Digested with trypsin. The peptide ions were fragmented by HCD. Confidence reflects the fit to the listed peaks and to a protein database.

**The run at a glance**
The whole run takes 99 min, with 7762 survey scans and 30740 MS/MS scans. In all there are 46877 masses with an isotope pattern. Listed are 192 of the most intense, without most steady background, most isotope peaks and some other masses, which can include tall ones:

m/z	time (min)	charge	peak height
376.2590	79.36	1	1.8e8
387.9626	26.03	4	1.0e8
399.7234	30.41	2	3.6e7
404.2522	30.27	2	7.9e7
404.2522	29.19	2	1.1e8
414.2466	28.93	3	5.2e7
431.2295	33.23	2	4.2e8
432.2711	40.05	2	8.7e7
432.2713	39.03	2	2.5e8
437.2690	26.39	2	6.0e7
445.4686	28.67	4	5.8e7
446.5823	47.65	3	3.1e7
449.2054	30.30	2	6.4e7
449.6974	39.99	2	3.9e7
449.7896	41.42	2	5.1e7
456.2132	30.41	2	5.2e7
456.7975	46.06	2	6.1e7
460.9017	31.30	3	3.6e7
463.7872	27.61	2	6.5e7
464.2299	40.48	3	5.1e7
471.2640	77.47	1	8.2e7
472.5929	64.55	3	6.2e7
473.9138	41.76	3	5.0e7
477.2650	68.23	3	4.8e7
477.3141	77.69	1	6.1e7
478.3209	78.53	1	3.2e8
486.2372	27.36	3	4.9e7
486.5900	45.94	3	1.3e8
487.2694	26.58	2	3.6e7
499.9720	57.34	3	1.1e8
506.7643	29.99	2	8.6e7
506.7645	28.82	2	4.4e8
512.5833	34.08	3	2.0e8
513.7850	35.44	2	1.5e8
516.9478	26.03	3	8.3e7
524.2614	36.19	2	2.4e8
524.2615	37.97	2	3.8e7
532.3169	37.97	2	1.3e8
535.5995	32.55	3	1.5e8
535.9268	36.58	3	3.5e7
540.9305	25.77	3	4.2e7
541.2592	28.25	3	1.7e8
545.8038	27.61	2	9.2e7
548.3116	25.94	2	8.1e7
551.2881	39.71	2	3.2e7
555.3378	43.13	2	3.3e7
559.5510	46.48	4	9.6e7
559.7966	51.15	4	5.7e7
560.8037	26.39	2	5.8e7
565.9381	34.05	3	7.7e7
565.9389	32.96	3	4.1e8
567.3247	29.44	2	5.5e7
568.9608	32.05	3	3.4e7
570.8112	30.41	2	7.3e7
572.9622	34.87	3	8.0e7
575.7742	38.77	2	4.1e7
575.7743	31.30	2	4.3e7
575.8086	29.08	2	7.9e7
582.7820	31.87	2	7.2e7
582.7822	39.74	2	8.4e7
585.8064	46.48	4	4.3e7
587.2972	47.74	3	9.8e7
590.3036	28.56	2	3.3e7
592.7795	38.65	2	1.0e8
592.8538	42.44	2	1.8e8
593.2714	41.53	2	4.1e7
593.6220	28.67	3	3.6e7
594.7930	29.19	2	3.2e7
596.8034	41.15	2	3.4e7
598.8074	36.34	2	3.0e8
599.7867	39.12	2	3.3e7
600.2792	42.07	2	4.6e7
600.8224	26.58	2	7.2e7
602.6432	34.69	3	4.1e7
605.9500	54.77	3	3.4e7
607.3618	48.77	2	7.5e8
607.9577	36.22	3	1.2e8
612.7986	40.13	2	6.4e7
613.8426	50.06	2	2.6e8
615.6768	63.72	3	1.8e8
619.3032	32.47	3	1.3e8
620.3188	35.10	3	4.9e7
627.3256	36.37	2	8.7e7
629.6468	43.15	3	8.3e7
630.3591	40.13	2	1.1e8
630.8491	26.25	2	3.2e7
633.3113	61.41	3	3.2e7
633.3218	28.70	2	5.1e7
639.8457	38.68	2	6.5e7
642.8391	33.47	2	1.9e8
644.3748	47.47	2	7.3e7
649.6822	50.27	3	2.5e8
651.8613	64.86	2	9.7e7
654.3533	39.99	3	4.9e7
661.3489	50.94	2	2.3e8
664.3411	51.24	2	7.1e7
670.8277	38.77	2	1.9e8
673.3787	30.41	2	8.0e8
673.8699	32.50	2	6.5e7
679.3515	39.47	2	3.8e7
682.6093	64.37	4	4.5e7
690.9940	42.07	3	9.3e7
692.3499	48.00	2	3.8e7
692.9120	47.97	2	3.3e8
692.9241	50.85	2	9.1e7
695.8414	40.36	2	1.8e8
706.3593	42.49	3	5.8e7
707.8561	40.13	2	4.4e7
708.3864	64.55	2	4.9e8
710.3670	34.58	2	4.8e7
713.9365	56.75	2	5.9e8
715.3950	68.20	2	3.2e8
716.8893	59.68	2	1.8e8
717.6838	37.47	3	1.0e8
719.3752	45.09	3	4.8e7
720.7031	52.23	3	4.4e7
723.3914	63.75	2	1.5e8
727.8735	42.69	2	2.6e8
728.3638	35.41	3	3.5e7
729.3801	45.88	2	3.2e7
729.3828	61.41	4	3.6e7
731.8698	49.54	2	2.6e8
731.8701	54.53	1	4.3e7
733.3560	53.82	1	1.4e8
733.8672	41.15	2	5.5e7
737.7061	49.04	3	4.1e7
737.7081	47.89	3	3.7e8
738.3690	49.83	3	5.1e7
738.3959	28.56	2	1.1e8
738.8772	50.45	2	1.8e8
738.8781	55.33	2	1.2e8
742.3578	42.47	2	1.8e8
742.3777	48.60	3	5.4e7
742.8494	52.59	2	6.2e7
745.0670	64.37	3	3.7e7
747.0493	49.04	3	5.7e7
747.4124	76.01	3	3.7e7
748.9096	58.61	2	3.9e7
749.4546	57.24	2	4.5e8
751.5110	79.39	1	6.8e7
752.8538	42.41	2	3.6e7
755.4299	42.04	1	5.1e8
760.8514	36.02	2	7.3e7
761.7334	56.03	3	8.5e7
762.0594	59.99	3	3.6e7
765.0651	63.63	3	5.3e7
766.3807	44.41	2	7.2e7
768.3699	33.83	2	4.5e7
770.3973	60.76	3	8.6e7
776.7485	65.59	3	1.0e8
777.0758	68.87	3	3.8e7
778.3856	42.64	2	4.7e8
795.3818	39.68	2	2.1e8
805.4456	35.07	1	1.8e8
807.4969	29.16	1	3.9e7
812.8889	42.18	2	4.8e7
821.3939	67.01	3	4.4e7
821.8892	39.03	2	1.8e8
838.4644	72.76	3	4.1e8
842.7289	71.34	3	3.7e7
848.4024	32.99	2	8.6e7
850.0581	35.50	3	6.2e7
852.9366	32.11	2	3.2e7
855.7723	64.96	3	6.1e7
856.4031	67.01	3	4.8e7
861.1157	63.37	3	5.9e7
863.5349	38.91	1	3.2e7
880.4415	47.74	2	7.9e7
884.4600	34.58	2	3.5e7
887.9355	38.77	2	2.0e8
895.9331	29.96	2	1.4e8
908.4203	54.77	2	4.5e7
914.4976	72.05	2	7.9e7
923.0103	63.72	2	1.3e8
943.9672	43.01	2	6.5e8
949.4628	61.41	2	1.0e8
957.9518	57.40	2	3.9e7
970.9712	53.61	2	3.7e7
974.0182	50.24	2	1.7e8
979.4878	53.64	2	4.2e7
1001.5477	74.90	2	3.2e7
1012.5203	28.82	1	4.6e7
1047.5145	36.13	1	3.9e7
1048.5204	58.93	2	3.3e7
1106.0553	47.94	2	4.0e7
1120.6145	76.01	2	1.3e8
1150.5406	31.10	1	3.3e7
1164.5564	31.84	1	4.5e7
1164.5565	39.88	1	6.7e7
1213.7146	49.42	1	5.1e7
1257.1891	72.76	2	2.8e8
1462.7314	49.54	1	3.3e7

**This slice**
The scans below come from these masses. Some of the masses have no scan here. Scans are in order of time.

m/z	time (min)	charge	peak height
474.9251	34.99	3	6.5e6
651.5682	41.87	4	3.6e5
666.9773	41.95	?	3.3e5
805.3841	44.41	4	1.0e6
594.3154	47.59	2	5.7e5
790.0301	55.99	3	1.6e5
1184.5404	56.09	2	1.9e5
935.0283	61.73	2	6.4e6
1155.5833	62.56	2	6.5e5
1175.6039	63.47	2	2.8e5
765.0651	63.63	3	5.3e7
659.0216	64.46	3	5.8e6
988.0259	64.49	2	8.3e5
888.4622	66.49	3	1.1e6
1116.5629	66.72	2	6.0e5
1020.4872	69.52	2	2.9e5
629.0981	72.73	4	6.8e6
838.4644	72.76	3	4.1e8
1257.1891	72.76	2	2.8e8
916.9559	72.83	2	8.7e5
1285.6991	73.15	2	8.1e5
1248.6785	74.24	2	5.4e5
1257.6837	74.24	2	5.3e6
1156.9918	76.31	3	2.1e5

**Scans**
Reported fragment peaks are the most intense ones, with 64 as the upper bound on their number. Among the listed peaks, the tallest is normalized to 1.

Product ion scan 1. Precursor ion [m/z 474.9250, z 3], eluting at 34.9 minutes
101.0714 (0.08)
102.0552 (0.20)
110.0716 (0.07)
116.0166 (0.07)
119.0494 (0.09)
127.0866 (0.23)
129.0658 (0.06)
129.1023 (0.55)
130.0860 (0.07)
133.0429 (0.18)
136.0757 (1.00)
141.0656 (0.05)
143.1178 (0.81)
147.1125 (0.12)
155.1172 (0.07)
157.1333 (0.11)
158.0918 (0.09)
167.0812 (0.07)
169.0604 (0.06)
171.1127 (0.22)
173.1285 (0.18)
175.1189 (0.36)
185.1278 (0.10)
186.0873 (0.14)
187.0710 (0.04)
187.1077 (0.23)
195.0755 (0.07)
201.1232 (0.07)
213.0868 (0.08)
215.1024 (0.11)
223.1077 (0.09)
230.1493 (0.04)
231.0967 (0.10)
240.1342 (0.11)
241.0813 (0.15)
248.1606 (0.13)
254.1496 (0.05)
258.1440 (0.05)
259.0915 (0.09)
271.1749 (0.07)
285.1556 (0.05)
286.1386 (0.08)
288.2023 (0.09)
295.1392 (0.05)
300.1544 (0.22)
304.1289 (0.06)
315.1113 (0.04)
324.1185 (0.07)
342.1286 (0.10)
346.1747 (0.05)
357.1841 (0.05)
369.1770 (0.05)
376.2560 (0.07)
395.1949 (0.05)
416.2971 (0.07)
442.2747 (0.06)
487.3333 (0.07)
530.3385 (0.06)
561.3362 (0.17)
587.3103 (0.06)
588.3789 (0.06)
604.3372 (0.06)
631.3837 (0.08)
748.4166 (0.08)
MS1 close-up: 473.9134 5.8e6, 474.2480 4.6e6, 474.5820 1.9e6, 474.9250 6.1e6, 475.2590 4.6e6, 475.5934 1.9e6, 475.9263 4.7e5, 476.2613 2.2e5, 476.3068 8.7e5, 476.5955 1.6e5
Sequence: LADVASYVGQK[+43.0058]TK
Conf.: 0.30
Marked peaks:
| m/z | ion |
|---|---|
| 101.0714 | immonium Q |
| 129.1023 | y1-H2O |
| 130.0860 | y1-NH3 |
| 136.0757 | immonium Y |
| 147.1125 | y1 |
| 157.1333 | a2 |
| 185.1278 | b2 |
| 230.1493 | y2-H2O |
| 240.1342 | VAS-H2O internal |
| 248.1606 | y2 |
| 258.1440 | VAS internal |
| 285.1556 | VGQ internal |
| 286.1386 | ADV internal |
| 300.1544 | b3 |
| 357.1841 | GQK[+43.0058] internal |
| 587.3103 | y5-NH3 |
| 604.3372 | y5 |

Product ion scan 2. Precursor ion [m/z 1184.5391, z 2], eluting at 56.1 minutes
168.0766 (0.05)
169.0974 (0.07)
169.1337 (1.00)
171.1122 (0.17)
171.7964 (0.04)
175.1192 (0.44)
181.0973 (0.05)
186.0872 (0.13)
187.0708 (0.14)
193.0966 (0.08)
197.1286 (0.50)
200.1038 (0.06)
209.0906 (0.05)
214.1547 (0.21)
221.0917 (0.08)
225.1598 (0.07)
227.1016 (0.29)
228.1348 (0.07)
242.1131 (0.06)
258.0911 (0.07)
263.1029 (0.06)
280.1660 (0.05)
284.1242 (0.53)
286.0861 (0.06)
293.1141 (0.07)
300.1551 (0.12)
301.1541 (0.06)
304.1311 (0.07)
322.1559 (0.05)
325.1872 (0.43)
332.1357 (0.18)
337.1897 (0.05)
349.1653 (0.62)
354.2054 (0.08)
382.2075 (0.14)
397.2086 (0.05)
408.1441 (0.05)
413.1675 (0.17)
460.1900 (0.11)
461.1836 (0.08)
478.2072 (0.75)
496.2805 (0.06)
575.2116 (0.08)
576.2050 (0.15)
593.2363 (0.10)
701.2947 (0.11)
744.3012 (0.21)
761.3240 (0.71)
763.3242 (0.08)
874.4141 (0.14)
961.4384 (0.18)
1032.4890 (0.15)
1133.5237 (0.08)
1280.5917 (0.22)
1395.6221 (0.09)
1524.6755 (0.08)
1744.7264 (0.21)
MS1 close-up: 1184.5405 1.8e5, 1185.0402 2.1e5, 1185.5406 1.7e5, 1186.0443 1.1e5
Sequence: LGEPVQGYEDFTASLPADEC[+71.0371]R
Conf.: 0.90
Marked peaks:
| m/z | ion |
|---|---|
| 169.0974 | PA internal |
| 169.1337 | PV-CO internal |
| 171.1122 | b2 |
| 175.1192 | y1 |
| 186.0872 | QG internal |
| 187.0708 | GE internal |
| 193.0966 | GY-CO internal |
| 197.1286 | PV internal |
| 209.0906 | EP-H2O internal |
| 221.0917 | GY internal |
| 227.1016 | EP internal |
| 228.1348 | VQ internal |
| 263.1029 | DF internal |
| 284.1242 | GEP internal |
| 293.1141 | YE internal |
| 300.1551 | b3 |
| 325.1872 | PVQ internal |
| 332.1357 | y2-NH3 |
| 349.1653 | y2 |
| 382.2075 | PVQG internal |
| 397.2086 | b4 |
| 413.1675 | PADE internal |
| 461.1836 | y3-NH3 |
| 478.2072 | y3 |
| 496.2805 | b5 |
| 576.2050 | y4-NH3 |
| 593.2363 | y4 |
| 744.3012 | y6-NH3 |
| 761.3240 | y6 |
| 874.4141 | y7 |
| 961.4384 | y8 |
| 1032.4890 | y9 |
| 1133.5237 | y10 |
| 1280.5917 | y11 |
| 1395.6221 | y12 |
| 1524.6755 | y13 |

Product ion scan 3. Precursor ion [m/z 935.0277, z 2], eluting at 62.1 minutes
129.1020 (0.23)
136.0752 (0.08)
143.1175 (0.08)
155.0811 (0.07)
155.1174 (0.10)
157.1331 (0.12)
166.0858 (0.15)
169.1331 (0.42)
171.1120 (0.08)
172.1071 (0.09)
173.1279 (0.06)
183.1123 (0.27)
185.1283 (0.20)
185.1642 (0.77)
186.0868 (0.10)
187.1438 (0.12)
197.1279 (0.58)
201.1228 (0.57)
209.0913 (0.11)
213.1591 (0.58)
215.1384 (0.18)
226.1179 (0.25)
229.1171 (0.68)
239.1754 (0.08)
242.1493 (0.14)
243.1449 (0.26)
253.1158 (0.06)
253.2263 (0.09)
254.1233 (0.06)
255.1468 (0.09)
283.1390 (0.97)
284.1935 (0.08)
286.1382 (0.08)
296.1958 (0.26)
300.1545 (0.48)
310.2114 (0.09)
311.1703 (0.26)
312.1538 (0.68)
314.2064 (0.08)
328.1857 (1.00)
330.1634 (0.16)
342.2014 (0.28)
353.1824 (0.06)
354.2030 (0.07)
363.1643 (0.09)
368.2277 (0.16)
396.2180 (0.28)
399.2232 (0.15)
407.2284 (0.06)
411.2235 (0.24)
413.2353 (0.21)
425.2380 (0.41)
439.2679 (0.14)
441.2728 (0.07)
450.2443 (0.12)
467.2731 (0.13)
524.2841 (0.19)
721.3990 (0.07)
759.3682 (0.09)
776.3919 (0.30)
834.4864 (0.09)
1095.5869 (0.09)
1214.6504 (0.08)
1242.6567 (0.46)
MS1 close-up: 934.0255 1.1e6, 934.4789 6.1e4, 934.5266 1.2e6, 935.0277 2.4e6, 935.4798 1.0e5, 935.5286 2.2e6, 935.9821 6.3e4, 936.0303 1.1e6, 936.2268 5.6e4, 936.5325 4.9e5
Sequence: VLDLTIPVNKPGQLQSF
Conf.: 0.75
Marked peaks:
| m/z | ion |
|---|---|
| 166.0858 | y1 |
| 185.1642 | a2 |
| 213.1591 | b2 |
| 253.1158 | y2 |
| 283.1390 | PGQ internal |
| 310.2114 | IPV internal |
| 311.1703 | PVN internal |
| 312.1538 | DLT-H2O internal |
| 328.1857 | b3 |
| 330.1634 | DLT internal |
| 342.2014 | LDL internal |
| 363.1643 | y3-H2O |
| 439.2679 | PVNK internal |
| 441.2728 | b4 |
| 524.2841 | PGQLQ internal |
| 759.3682 | y7-NH3 |
| 776.3919 | y7 |
| 1214.6504 | y11 |

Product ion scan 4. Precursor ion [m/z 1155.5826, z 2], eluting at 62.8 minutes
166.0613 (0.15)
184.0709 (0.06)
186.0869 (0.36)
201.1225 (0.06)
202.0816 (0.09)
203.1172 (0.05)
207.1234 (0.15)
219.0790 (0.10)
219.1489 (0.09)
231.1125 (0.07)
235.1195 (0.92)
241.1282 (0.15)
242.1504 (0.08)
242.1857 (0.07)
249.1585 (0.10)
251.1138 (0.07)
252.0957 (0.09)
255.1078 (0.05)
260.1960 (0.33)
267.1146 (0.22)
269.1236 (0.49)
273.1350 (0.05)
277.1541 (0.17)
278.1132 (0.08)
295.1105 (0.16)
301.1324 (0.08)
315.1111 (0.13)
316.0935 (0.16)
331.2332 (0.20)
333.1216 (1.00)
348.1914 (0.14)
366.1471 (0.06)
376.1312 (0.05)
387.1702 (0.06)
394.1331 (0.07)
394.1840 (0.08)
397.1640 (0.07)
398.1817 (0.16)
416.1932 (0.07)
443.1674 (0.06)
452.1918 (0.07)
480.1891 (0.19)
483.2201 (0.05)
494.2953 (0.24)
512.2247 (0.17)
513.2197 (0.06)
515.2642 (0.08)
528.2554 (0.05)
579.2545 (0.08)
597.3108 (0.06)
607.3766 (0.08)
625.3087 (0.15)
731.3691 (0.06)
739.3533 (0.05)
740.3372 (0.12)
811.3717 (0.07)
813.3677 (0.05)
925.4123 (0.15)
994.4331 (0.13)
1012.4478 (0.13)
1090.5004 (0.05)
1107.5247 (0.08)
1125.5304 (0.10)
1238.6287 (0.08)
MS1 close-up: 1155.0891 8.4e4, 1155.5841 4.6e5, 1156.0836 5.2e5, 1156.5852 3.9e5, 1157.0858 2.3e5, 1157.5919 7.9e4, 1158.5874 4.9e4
Sequence: NAM[+15.9949]FVPHYN[+0.9840]LNANSIIYALK
Conf.: 0.25
Runners-up: NAM[+15.9949]FVPHYN[+0.9840]LNANSILYALK (confidence 0.25); NAM[+15.9949]FVPHYNLN[+0.9840]ANSIIYALK (confidence 0.20); NAM[+15.9949]FVPHYNLNAN[+0.9840]SIIYALK (confidence 0.15)
Marked peaks for the first candidate:
| m/z | ion |
|---|---|
| 186.0869 | b2 |
| 242.1857 | y2-H2O |
| 260.1960 | y2 |
| 269.1236 | b3-CH4SO |
| 315.1111 | b3-H2O |
| 316.0935 | b3-NH3 |
| 331.2332 | y3 |
| 333.1216 | b3 |
| 348.1914 | IYA internal |
| 366.1471 | AM[+15.9949]F internal |
| 398.1817 | PHY internal |
| 416.1932 | b4-CH4SO |
| 452.1918 | a4 |
| 480.1891 | b4 |
| 494.2953 | y4 |
| 579.2545 | b5 |
| 607.3766 | y5 |
| 740.3372 | PHYN[+0.9840]LN internal |
| 813.3677 | b7 |

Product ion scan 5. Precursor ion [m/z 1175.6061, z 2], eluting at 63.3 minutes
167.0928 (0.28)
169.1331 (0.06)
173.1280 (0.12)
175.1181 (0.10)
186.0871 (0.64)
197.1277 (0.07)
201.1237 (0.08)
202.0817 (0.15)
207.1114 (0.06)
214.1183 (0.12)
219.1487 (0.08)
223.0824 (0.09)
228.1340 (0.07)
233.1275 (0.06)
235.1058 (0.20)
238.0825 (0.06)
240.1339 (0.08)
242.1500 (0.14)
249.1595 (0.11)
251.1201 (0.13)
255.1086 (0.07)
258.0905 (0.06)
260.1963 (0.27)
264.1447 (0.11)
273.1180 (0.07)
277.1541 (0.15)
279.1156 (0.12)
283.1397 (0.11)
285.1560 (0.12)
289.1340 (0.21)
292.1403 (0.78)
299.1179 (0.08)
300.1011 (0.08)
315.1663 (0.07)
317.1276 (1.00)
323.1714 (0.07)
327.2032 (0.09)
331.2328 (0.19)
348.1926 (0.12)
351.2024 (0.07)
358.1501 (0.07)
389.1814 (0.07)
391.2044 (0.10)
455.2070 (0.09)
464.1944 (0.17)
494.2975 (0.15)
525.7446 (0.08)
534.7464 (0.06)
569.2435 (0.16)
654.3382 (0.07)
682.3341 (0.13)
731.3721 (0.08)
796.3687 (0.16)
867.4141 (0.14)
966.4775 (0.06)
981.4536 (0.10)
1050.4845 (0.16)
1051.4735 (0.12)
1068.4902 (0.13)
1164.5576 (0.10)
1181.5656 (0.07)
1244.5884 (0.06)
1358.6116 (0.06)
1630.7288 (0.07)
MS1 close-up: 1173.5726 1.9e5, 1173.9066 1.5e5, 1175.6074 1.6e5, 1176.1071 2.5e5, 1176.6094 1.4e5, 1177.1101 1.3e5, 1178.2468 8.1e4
Sequence: NAMFVPH[+57.0215]YNLNANSIIYALK
Conf.: 0.20
Runners-up: NAMFVPH[+57.0215]YNLNANSILYALK (confidence 0.20)
Marked peaks for the first candidate:
| m/z | ion |
|---|---|
| 186.0871 | b2 |
| 255.1086 | ANS-H2O internal |
| 260.1963 | y2 |
| 273.1180 | ANS internal |
| 289.1340 | a3 |
| 299.1179 | b3-H2O |
| 300.1011 | b3-NH3 |
| 315.1663 | NSI internal |
| 317.1276 | b3 |
| 331.2328 | y3 |
| 348.1926 | IYA internal |
| 464.1944 | b4 |
| 494.2975 | y4 |
| 569.2435 | PH[+57.0215]YN internal |
| 682.3341 | PH[+57.0215]YNL internal |
| 796.3687 | PH[+57.0215]YNLN internal |
| 1244.5884 | b10 |
| 1630.7288 | b14 |

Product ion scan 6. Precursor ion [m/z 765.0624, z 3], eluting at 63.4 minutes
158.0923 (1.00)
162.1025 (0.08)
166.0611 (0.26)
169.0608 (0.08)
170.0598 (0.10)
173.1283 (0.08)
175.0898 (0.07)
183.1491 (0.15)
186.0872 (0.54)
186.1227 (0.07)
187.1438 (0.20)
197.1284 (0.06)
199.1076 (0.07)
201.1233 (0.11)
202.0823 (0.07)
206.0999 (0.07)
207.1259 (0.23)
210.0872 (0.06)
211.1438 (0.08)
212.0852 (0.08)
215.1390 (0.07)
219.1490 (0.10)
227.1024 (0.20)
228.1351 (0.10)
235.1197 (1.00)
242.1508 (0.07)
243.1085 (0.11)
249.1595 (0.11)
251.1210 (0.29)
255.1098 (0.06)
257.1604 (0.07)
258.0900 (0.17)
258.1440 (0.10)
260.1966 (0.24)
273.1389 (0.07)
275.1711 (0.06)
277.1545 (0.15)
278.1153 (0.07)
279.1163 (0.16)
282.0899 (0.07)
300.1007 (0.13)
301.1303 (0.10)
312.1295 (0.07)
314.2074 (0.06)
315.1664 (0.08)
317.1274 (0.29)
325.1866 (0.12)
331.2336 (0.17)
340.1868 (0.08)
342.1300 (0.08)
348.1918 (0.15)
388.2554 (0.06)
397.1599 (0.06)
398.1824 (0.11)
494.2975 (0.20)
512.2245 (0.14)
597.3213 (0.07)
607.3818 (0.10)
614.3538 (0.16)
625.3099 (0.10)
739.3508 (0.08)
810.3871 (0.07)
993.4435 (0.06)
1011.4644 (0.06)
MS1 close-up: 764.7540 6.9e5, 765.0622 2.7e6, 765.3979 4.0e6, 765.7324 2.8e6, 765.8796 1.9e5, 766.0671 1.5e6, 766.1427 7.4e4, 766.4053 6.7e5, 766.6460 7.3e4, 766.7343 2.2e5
Sequence: NAMFVPHYNLNANSIIYALK
Conf.: 0.45
Runners-up: NAMFVPHYNLNANSILYALK (confidence 0.45)
Marked peaks for the first candidate:
| m/z | ion |
|---|---|
| 158.0923 | a2 |
| 169.0608 | b2-NH3 |
| 186.0872 | b2 |
| 260.1966 | y2 |
| 300.1007 | b3-NH3 |
| 314.2074 | y3-NH3 |
| 315.1664 | NSI internal |
| 317.1274 | b3 |
| 331.2336 | y3 |
| 348.1918 | IYA internal |
| 398.1824 | PHY internal |
| 494.2975 | y4 |
| 512.2245 | PHYN internal |
| 607.3818 | y5 |
| 625.3099 | PHYNL internal |
| 739.3508 | PHYNLN internal |

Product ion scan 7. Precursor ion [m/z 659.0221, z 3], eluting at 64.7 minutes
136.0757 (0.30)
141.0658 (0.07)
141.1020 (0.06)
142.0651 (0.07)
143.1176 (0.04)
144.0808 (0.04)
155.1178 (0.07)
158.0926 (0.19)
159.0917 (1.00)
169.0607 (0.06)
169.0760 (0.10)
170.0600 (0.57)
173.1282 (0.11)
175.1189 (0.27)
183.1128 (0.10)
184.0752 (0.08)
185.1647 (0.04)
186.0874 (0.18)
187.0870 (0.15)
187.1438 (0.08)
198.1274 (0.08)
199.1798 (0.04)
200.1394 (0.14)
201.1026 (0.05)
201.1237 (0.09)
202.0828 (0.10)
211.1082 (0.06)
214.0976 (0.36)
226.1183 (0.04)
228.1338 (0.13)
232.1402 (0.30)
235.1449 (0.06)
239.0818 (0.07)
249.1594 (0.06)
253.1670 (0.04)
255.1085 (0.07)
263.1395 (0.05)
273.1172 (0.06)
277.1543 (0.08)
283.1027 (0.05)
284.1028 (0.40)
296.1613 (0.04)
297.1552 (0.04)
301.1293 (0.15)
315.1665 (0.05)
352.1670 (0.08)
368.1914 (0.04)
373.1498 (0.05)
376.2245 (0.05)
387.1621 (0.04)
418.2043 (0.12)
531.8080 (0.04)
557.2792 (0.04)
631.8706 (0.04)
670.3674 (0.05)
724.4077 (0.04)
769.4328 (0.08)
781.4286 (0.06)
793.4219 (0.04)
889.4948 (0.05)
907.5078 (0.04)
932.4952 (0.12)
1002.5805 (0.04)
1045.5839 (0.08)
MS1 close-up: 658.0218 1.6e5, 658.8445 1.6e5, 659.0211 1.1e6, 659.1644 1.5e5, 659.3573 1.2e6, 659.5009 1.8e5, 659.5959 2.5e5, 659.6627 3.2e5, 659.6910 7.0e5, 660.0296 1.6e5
Sequence: WNINANSLLYVIRGEGR
Conf.: 0.99
Marked peaks:
| m/z | ion |
|---|---|
| 136.0757 | immonium Y |
| 158.0926 | y1-NH3 |
| 159.0917 | immonium W |
| 173.1282 | SL-CO internal |
| 175.1189 | y1 |
| 183.1128 | SL-H2O internal |
| 186.0874 | NA internal |
| 200.1394 | NI-CO internal |
| 201.1237 | SL internal |
| 202.0828 | NS internal |
| 228.1338 | NI internal |
| 232.1402 | y2 |
| 235.1449 | YV-CO internal |
| 249.1594 | LY-CO internal |
| 255.1085 | ANS-H2O internal |
| 263.1395 | YV internal |
| 273.1172 | ANS internal |
| 277.1543 | LY internal |
| 284.1028 | b2-NH3 |
| 297.1552 | NSL-H2O internal |
| 301.1293 | b2 |
| 315.1665 | NSL internal |
| 376.2245 | LYV internal |
| 387.1621 | NANS internal |
| 418.2043 | y4 |
| 531.8080 | y9++ |
| 557.2792 | y5-NH3 |
| 631.8706 | y11++ |
| 670.3674 | y6-NH3 |
| 724.4077 | y13++ |
| 769.4328 | y7-NH3 |
| 781.4286 | y14++ |
| 932.4952 | y8-NH3 |
| 1045.5839 | y9-NH3 |

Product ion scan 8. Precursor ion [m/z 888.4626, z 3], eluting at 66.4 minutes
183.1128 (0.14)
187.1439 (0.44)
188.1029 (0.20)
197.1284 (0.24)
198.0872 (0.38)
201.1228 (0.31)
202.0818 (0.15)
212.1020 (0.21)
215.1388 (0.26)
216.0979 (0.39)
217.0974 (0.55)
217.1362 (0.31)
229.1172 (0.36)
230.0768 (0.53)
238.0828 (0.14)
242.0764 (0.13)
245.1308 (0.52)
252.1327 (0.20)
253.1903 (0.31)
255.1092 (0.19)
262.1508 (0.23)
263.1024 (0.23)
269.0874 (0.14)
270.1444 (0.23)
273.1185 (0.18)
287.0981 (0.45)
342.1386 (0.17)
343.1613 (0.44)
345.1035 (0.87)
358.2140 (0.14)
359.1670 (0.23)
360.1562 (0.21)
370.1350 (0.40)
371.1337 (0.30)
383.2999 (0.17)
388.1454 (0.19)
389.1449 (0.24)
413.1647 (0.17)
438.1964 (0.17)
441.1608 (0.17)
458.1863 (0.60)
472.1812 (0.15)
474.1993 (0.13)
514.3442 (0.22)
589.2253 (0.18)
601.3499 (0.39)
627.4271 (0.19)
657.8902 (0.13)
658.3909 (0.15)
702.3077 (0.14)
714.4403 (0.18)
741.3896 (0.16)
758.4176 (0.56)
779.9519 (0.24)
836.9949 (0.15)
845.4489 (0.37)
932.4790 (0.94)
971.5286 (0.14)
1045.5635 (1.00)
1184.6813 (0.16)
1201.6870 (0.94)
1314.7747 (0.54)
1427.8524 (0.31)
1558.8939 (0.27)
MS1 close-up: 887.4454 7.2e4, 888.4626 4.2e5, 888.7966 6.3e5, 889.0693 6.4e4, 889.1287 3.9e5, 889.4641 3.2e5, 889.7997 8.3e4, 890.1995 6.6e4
Sequence: unassigned

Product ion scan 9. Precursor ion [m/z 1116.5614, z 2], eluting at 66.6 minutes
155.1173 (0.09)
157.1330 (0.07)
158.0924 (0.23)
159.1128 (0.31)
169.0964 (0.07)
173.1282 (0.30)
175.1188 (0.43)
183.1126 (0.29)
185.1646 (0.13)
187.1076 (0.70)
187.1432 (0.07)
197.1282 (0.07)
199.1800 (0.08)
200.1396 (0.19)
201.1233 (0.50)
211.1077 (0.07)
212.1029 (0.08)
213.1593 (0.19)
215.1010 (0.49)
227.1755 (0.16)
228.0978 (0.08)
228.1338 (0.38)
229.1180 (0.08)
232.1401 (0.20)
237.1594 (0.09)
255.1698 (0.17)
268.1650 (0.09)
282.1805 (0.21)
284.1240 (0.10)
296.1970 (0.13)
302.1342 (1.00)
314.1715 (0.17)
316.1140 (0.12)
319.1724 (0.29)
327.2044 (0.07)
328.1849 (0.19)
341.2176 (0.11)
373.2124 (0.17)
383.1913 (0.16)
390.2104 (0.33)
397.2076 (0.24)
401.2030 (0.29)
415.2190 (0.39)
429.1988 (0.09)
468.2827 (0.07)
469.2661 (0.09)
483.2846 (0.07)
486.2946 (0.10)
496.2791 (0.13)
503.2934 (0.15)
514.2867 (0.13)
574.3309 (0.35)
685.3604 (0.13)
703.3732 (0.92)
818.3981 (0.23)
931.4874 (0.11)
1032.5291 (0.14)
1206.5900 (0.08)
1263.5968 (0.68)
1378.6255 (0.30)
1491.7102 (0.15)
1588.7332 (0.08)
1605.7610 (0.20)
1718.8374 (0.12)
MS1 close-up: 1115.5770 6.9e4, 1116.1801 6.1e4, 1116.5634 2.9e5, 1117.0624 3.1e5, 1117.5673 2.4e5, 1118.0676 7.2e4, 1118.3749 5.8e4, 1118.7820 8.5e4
Sequence: ISVDVLNLDGC[+71.0371]TIDEALASGR
Conf.: 0.75
Marked peaks:
| m/z | ion |
|---|---|
| 158.0924 | y1-NH3 |
| 159.1128 | SV-CO internal |
| 169.0964 | SV-H2O internal |
| 173.1282 | a2 |
| 175.1188 | y1 |
| 183.1126 | b2-H2O |
| 185.1646 | VL-CO internal |
| 187.1076 | SV internal |
| 200.1396 | LN-CO internal |
| 201.1233 | b2 |
| 213.1593 | VL internal |
| 215.1010 | VD internal |
| 228.1338 | LN internal |
| 229.1180 | LD internal |
| 232.1401 | y2 |
| 282.1805 | b3-H2O |
| 284.1240 | SVD-H2O internal |
| 302.1342 | SVD internal |
| 314.1715 | VDV internal |
| 316.1140 | DEA internal |
| 319.1724 | y3 |
| 327.2044 | VLN internal |
| 328.1849 | DVL internal |
| 341.2176 | LNL internal |
| 390.2104 | y4 |
| 397.2076 | b4-H2O |
| 401.2030 | SVDV internal |
| 415.2190 | b4 |
| 429.1988 | IDEA internal |
| 486.2946 | a5 |
| 496.2791 | b5-H2O |
| 503.2934 | y5 |
| 514.2867 | b5 |
| 574.3309 | y6 |
| 685.3604 | y7-H2O |
| 703.3732 | y7 |
| 818.3981 | y8 |
| 931.4874 | y9 |
| 1032.5291 | y10 |
| 1263.5968 | y12 |
| 1378.6255 | y13 |
| 1491.7102 | y14 |
| 1588.7332 | y15-NH3 |
| 1605.7610 | y15 |
| 1718.8374 | y16 |

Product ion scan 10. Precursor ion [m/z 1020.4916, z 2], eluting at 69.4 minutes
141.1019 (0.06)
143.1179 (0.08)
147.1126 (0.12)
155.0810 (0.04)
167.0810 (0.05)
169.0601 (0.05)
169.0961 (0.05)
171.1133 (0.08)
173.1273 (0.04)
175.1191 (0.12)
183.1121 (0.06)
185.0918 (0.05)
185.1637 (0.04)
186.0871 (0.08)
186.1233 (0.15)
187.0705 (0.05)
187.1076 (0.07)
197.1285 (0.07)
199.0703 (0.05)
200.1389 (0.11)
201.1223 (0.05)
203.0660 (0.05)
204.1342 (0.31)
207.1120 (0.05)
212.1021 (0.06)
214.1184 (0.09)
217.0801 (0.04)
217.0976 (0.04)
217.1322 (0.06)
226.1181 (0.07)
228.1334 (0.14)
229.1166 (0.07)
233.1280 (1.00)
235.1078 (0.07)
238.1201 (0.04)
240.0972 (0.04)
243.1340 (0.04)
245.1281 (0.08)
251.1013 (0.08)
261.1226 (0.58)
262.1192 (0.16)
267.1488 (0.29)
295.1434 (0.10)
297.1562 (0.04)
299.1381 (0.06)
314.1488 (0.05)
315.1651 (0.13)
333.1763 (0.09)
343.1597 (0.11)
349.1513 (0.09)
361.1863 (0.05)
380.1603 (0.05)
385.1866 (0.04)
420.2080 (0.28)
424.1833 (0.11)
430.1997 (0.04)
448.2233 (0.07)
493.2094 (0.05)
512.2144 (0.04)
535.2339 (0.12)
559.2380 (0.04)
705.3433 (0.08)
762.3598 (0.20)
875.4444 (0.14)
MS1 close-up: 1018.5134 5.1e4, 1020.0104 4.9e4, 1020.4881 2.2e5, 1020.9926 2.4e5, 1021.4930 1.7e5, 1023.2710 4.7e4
Sequence: FFPYYSFNVLGGLDSEGK
Conf.: 0.99
Marked peaks:
| m/z | ion |
|---|---|
| 147.1126 | y1 |
| 186.1233 | y2-H2O |
| 187.1076 | y2-NH3 |
| 204.1342 | y2 |
| 228.1334 | LGG internal |
| 267.1488 | a2 |
| 295.1434 | b2 |
| 315.1651 | y3-H2O |
| 333.1763 | y3 |
| 343.1597 | GGLD internal |
| 349.1513 | SFN internal |
| 361.1863 | FNV internal |
| 420.2080 | y4 |
| 424.1833 | PYY internal |
| 512.2144 | YSFN internal |
| 535.2339 | y5 |
| 705.3433 | y7 |
| 762.3598 | y8 |
| 875.4444 | y9 |

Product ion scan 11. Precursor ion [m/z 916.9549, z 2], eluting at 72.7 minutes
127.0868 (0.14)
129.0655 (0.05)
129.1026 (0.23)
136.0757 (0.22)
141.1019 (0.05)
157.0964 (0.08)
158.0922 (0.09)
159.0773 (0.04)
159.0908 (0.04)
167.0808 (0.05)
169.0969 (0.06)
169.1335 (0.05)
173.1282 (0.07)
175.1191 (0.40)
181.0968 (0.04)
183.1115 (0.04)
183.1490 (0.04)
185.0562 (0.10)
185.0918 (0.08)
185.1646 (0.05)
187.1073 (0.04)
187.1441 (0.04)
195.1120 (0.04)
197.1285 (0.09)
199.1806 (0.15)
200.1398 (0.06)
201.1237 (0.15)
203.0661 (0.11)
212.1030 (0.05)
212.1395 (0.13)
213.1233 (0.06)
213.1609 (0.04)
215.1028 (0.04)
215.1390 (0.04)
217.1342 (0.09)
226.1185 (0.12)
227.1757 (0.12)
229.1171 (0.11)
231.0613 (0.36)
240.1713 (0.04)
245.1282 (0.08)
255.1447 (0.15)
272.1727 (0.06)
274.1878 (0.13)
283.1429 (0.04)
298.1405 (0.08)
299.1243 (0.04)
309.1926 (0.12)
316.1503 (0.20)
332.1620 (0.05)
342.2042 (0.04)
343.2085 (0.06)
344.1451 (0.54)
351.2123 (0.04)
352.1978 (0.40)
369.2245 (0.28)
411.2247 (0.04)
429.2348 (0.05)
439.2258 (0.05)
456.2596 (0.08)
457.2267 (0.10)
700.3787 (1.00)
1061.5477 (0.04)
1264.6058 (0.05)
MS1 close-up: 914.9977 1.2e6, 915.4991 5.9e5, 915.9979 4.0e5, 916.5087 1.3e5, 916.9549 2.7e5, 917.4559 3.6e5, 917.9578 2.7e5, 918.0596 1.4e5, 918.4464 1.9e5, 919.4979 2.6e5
Sequence: DDLLLSDVFDPFSPPR
Conf.: 0.99
Marked peaks:
| m/z | ion |
|---|---|
| 157.0964 | SP-CO internal |
| 158.0922 | y1-NH3 |
| 167.0808 | SP-H2O internal |
| 173.1282 | LS-CO internal |
| 175.1191 | y1 |
| 183.1115 | LS-H2O internal |
| 185.0918 | SP internal |
| 187.1073 | DV-CO internal |
| 195.1120 | PP internal |
| 199.1806 | LL-CO internal |
| 201.1237 | LS internal |
| 203.0661 | a2 |
| 215.1028 | DV internal |
| 217.1342 | PF-CO internal |
| 227.1757 | LL internal |
| 229.1171 | DL internal |
| 231.0613 | b2 |
| 245.1282 | PF internal |
| 255.1447 | y2-NH3 |
| 272.1727 | y2 |
| 316.1503 | a3 |
| 332.1620 | PFS internal |
| 342.2042 | DLL internal |
| 344.1451 | b3 |
| 351.2123 | y3-H2O |
| 352.1978 | y3-NH3 |
| 369.2245 | y3 |
| 429.2348 | a4 |
| 456.2596 | y4 |
| 457.2267 | b4 |
| 700.3787 | y6 |
| 1061.5477 | y9 |

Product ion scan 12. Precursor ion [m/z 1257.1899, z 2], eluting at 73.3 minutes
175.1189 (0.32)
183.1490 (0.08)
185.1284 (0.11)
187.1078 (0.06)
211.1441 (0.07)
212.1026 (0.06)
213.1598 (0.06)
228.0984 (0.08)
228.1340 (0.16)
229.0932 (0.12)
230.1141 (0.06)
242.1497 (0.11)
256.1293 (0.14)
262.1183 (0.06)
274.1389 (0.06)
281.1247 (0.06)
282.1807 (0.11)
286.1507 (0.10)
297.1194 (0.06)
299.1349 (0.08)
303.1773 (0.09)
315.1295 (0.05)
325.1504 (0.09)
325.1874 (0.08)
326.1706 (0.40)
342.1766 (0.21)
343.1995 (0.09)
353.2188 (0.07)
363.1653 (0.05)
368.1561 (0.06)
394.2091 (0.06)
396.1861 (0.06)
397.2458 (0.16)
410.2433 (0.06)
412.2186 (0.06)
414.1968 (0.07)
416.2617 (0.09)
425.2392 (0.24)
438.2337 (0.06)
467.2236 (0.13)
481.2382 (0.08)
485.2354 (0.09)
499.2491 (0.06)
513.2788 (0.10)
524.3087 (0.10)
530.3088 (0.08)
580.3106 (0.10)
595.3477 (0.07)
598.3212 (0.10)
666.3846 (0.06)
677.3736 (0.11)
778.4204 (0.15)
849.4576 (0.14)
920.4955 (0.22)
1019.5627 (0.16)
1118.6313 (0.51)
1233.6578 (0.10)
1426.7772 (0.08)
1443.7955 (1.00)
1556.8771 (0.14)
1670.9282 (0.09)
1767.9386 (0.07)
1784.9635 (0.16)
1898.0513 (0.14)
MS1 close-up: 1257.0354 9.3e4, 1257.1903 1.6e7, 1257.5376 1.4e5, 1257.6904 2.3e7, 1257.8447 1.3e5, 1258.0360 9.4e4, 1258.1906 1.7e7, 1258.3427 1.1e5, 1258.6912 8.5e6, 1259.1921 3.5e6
Sequence: LAGTSSVINNLPLDVVAATFNLQR
Conf.: 0.99
Marked peaks:
| m/z | ion |
|---|---|
| 175.1189 | y1 |
| 183.1490 | LP-CO internal |
| 185.1284 | b2 |
| 187.1078 | SV internal |
| 211.1441 | LP internal |
| 212.1026 | AGT-H2O internal |
| 213.1598 | VI internal |
| 228.1340 | IN internal |
| 229.0932 | NN internal |
| 230.1141 | AGT internal |
| 242.1497 | b3 |
| 256.1293 | SSV-H2O internal |
| 262.1183 | FN internal |
| 274.1389 | SSV internal |
| 286.1507 | y2-NH3 |
| 303.1773 | y2 |
| 325.1874 | b4-H2O |
| 326.1706 | PLD internal |
| 342.1766 | INN internal |
| 343.1995 | b4 |
| 363.1653 | TFN internal |
| 412.2186 | b5-H2O |
| 416.2617 | y3 |
| 425.2392 | PLDV internal |
| 499.2491 | b6-H2O |
| 513.2788 | y4-NH3 |
| 524.3087 | PLDVV internal |
| 530.3088 | y4 |
| 595.3477 | PLDVVA internal |
| 598.3212 | b7-H2O |
| 677.3736 | y5 |
| 778.4204 | y6 |
| 849.4576 | y7 |
| 920.4955 | y8 |
| 1019.5627 | y9 |
| 1118.6313 | y10 |
| 1233.6578 | y11 |
| 1426.7772 | y13-NH3 |
| 1443.7955 | y13 |
| 1556.8771 | y14 |
| 1670.9282 | y15 |
| 1767.9386 | y16-NH3 |
| 1784.9635 | y16 |
| 1898.0513 | y17 |

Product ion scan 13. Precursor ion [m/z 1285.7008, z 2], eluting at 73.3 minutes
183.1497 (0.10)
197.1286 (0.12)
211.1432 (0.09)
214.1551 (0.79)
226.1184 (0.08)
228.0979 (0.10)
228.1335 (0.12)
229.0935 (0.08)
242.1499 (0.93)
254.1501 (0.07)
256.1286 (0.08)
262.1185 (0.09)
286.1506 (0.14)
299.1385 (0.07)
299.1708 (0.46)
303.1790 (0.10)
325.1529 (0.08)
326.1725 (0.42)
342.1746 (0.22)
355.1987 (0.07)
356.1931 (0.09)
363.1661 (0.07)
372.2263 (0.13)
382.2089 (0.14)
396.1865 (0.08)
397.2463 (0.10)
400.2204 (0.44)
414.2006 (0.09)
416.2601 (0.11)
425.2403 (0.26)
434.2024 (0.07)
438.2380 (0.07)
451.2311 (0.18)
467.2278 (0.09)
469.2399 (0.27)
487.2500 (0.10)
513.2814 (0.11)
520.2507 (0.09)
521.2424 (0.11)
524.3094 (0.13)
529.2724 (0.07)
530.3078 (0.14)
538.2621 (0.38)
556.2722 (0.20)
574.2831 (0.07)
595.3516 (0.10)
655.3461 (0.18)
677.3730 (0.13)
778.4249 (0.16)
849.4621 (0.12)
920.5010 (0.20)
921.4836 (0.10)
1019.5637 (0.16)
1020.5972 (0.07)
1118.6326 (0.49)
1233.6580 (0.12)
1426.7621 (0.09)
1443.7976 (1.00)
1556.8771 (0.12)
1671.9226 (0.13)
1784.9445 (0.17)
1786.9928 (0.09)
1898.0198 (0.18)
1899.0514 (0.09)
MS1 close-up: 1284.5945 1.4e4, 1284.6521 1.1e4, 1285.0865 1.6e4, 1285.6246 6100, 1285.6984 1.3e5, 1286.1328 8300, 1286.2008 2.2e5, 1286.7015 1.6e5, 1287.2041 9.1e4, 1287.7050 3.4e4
Relative to scan 12, the neutral mass is about 57.02 Da heavier. Recurring here: that scan's y7, y8, y9, y10, y11, y13, y14 and y16. Moved by the same mass: scan 12's b2 to 242.1499, b3 to 299.1708, b4 to 400.2204.
Sequence: [+57.0215]-LAGTSSVINNLPLDVVAATFNLQR
Conf.: 0.75
Marked peaks:
| m/z | ion |
|---|---|
| 183.1497 | LP-CO internal |
| 211.1432 | LP internal |
| 214.1551 | a2 |
| 228.1335 | IN internal |
| 229.0935 | NN internal |
| 242.1499 | b2 |
| 262.1185 | FN internal |
| 286.1506 | y2-NH3 |
| 299.1708 | b3 |
| 303.1790 | y2 |
| 326.1725 | PLD internal |
| 342.1746 | INN internal |
| 356.1931 | NLQ internal |
| 363.1661 | TFN internal |
| 372.2263 | a4 |
| 382.2089 | b4-H2O |
| 400.2204 | b4 |
| 416.2601 | y3 |
| 425.2403 | PLDV internal |
| 434.2024 | ATFN internal |
| 469.2399 | b5-H2O |
| 487.2500 | b5 |
| 513.2814 | y4-NH3 |
| 524.3094 | PLDVV internal |
| 530.3078 | y4 |
| 556.2722 | b6-H2O |
| 574.2831 | b6 |
| 655.3461 | b7-H2O |
| 677.3730 | y5 |
| 778.4249 | y6 |
| 849.4621 | y7 |
| 920.5010 | y8 |
| 1019.5637 | y9 |
| 1118.6326 | y10 |
| 1233.6580 | y11 |
| 1426.7621 | y13-NH3 |
| 1443.7976 | y13 |
| 1556.8771 | y14 |
| 1784.9445 | y16 |

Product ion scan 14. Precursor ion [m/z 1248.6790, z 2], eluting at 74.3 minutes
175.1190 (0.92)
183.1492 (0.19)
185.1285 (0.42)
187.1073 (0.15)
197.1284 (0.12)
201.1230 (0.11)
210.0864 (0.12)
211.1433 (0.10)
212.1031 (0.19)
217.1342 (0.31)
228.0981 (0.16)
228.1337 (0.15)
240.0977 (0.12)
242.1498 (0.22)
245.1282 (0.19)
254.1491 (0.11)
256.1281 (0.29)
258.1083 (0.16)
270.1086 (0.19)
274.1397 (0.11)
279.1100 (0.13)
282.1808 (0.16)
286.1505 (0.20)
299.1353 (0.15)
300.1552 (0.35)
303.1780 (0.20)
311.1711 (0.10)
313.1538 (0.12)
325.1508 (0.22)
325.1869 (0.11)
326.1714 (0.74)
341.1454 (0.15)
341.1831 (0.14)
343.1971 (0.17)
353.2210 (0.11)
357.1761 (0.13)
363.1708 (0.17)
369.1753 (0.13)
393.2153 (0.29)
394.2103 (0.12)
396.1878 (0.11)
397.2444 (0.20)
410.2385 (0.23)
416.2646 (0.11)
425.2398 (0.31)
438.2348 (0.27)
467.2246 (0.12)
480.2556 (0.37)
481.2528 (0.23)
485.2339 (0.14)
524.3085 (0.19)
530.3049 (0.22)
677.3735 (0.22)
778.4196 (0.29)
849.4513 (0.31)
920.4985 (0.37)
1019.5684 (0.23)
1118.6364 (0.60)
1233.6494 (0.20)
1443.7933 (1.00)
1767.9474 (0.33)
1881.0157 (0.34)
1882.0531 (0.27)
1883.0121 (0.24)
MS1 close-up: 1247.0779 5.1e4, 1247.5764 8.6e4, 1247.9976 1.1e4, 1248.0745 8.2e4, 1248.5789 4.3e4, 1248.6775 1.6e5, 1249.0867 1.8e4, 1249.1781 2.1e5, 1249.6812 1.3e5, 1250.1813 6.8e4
Sequence: LAGTSSVIN[-17.0265]NLPLDVVAATFNLQR
Conf.: 0.40
Runners-up: LAGTSSVINN[-17.0265]LPLDVVAATFNLQR (confidence 0.35)
Marked peaks for the first candidate:
| m/z | ion |
|---|---|
| 175.1190 | y1 |
| 183.1492 | LP-CO internal |
| 185.1285 | b2 |
| 187.1073 | SV internal |
| 211.1433 | LP internal |
| 228.1337 | NL internal |
| 242.1498 | b3 |
| 256.1281 | SSV-H2O internal |
| 274.1397 | SSV internal |
| 286.1505 | y2-NH3 |
| 303.1780 | y2 |
| 325.1508 | IN[-17.0265]N internal |
| 325.1869 | b4-H2O |
| 326.1714 | PLD internal |
| 343.1971 | b4 |
| 416.2646 | y3 |
| 425.2398 | PLDV internal |
| 438.2348 | IN[-17.0265]NL internal |
| 524.3085 | PLDVV internal |
| 530.3049 | y4 |
| 677.3735 | y5 |
| 778.4196 | y6 |
| 849.4513 | y7 |
| 920.4985 | y8 |
| 1019.5684 | y9 |
| 1118.6364 | y10 |
| 1233.6494 | y11 |
| 1443.7933 | y13 |
| 1767.9474 | y16 |
| 1881.0157 | y17 |

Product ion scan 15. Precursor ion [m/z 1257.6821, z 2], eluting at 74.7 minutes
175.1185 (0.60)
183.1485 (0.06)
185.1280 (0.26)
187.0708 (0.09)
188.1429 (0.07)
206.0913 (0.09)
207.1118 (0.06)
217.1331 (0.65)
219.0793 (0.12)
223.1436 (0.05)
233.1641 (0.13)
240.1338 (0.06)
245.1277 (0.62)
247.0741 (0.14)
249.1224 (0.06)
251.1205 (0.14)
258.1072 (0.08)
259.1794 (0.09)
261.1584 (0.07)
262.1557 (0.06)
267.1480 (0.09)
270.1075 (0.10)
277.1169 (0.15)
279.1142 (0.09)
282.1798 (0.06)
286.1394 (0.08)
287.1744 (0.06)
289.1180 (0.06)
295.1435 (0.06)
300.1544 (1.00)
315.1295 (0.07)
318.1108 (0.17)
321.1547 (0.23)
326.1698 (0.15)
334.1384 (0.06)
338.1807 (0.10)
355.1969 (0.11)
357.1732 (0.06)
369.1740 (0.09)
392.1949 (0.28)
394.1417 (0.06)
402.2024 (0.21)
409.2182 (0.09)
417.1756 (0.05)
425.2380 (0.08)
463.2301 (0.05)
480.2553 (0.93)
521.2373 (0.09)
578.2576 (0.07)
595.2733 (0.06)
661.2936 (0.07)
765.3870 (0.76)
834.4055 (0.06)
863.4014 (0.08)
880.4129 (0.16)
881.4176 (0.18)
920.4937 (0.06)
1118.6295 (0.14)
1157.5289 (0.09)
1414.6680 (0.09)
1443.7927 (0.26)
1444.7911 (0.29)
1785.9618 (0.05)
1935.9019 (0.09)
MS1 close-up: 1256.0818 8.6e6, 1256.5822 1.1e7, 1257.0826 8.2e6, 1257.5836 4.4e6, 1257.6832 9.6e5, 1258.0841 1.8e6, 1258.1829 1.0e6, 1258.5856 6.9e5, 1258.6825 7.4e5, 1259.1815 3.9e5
Sequence: LAGTSSVIN[+0.9840]NLPLDVVAATFNLQR
Conf.: 0.40
Runners-up: LAGTSSVINN[+0.9840]LPLDVVAATFNLQR (confidence 0.35)
Marked peaks for the first candidate:
| m/z | ion |
|---|---|
| 175.1185 | y1 |
| 185.1280 | b2 |
| 920.4937 | y8 |
| 1118.6295 | y10 |
| 1443.7927 | y13 |
| 1444.7911 | y13 isotope |

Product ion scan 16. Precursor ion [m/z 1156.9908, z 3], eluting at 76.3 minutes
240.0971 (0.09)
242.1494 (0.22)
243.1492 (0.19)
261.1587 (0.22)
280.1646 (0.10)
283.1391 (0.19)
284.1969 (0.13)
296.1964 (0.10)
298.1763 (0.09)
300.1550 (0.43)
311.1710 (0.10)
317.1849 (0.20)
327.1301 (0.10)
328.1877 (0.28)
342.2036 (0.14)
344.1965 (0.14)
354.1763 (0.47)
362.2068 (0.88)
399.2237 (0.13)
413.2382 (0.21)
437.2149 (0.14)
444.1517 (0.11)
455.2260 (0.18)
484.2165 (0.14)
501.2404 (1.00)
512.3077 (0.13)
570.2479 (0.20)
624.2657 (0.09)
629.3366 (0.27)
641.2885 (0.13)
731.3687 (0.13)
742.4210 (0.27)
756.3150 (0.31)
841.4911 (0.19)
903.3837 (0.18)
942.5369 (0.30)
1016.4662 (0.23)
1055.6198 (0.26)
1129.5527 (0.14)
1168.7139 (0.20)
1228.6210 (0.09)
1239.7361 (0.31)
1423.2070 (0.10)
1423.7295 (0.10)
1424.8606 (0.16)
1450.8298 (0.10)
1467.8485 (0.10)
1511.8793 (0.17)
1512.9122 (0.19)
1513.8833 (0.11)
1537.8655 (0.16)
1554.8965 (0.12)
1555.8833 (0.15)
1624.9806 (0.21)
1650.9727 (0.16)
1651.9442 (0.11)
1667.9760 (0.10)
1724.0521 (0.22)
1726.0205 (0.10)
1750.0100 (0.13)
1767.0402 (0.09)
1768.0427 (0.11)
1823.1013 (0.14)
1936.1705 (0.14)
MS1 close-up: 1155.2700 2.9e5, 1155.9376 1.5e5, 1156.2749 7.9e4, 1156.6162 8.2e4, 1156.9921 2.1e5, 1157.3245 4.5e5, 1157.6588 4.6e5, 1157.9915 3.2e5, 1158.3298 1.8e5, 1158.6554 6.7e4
Sequence: unidentified

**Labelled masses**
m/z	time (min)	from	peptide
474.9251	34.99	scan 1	LADVASYVGQK[+43.0058]TK (only a guess)
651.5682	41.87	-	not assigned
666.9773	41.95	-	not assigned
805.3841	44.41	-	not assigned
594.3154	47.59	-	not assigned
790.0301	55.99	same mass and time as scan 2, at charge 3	LGEPVQGYEDFTASLPADEC[+71.0371]R
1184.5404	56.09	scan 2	LGEPVQGYEDFTASLPADEC[+71.0371]R
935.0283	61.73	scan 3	VLDLTIPVNKPGQLQSF (uncertain)
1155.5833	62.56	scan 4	NAM[+15.9949]FVPHYN[+0.9840]LNANSIIYALK (site uncertain)
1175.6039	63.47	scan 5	NAMFVPH[+57.0215]YNLNANSIIYALK (only a guess)
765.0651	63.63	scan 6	NAMFVPHYNLNANSIIYALK (I or L uncertain)
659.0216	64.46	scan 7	WNINANSLLYVIRGEGR
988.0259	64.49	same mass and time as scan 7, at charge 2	WNINANSLLYVIRGEGR
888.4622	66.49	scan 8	not assigned
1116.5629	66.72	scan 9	ISVDVLNLDGC[+71.0371]TIDEALASGR (uncertain)
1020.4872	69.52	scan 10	FFPYYSFNVLGGLDSEGK
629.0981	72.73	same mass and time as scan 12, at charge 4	LAGTSSVINNLPLDVVAATFNLQR
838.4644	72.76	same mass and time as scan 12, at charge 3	LAGTSSVINNLPLDVVAATFNLQR
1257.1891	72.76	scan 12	LAGTSSVINNLPLDVVAATFNLQR
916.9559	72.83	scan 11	DDLLLSDVFDPFSPPR
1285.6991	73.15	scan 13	[+57.0215]-LAGTSSVINNLPLDVVAATFNLQR (uncertain)
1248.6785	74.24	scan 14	LAGTSSVIN[-17.0265]NLPLDVVAATFNLQR (only a guess)
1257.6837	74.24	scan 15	LAGTSSVIN[+0.9840]NLPLDVVAATFNLQR (only a guess)
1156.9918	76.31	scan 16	not assigned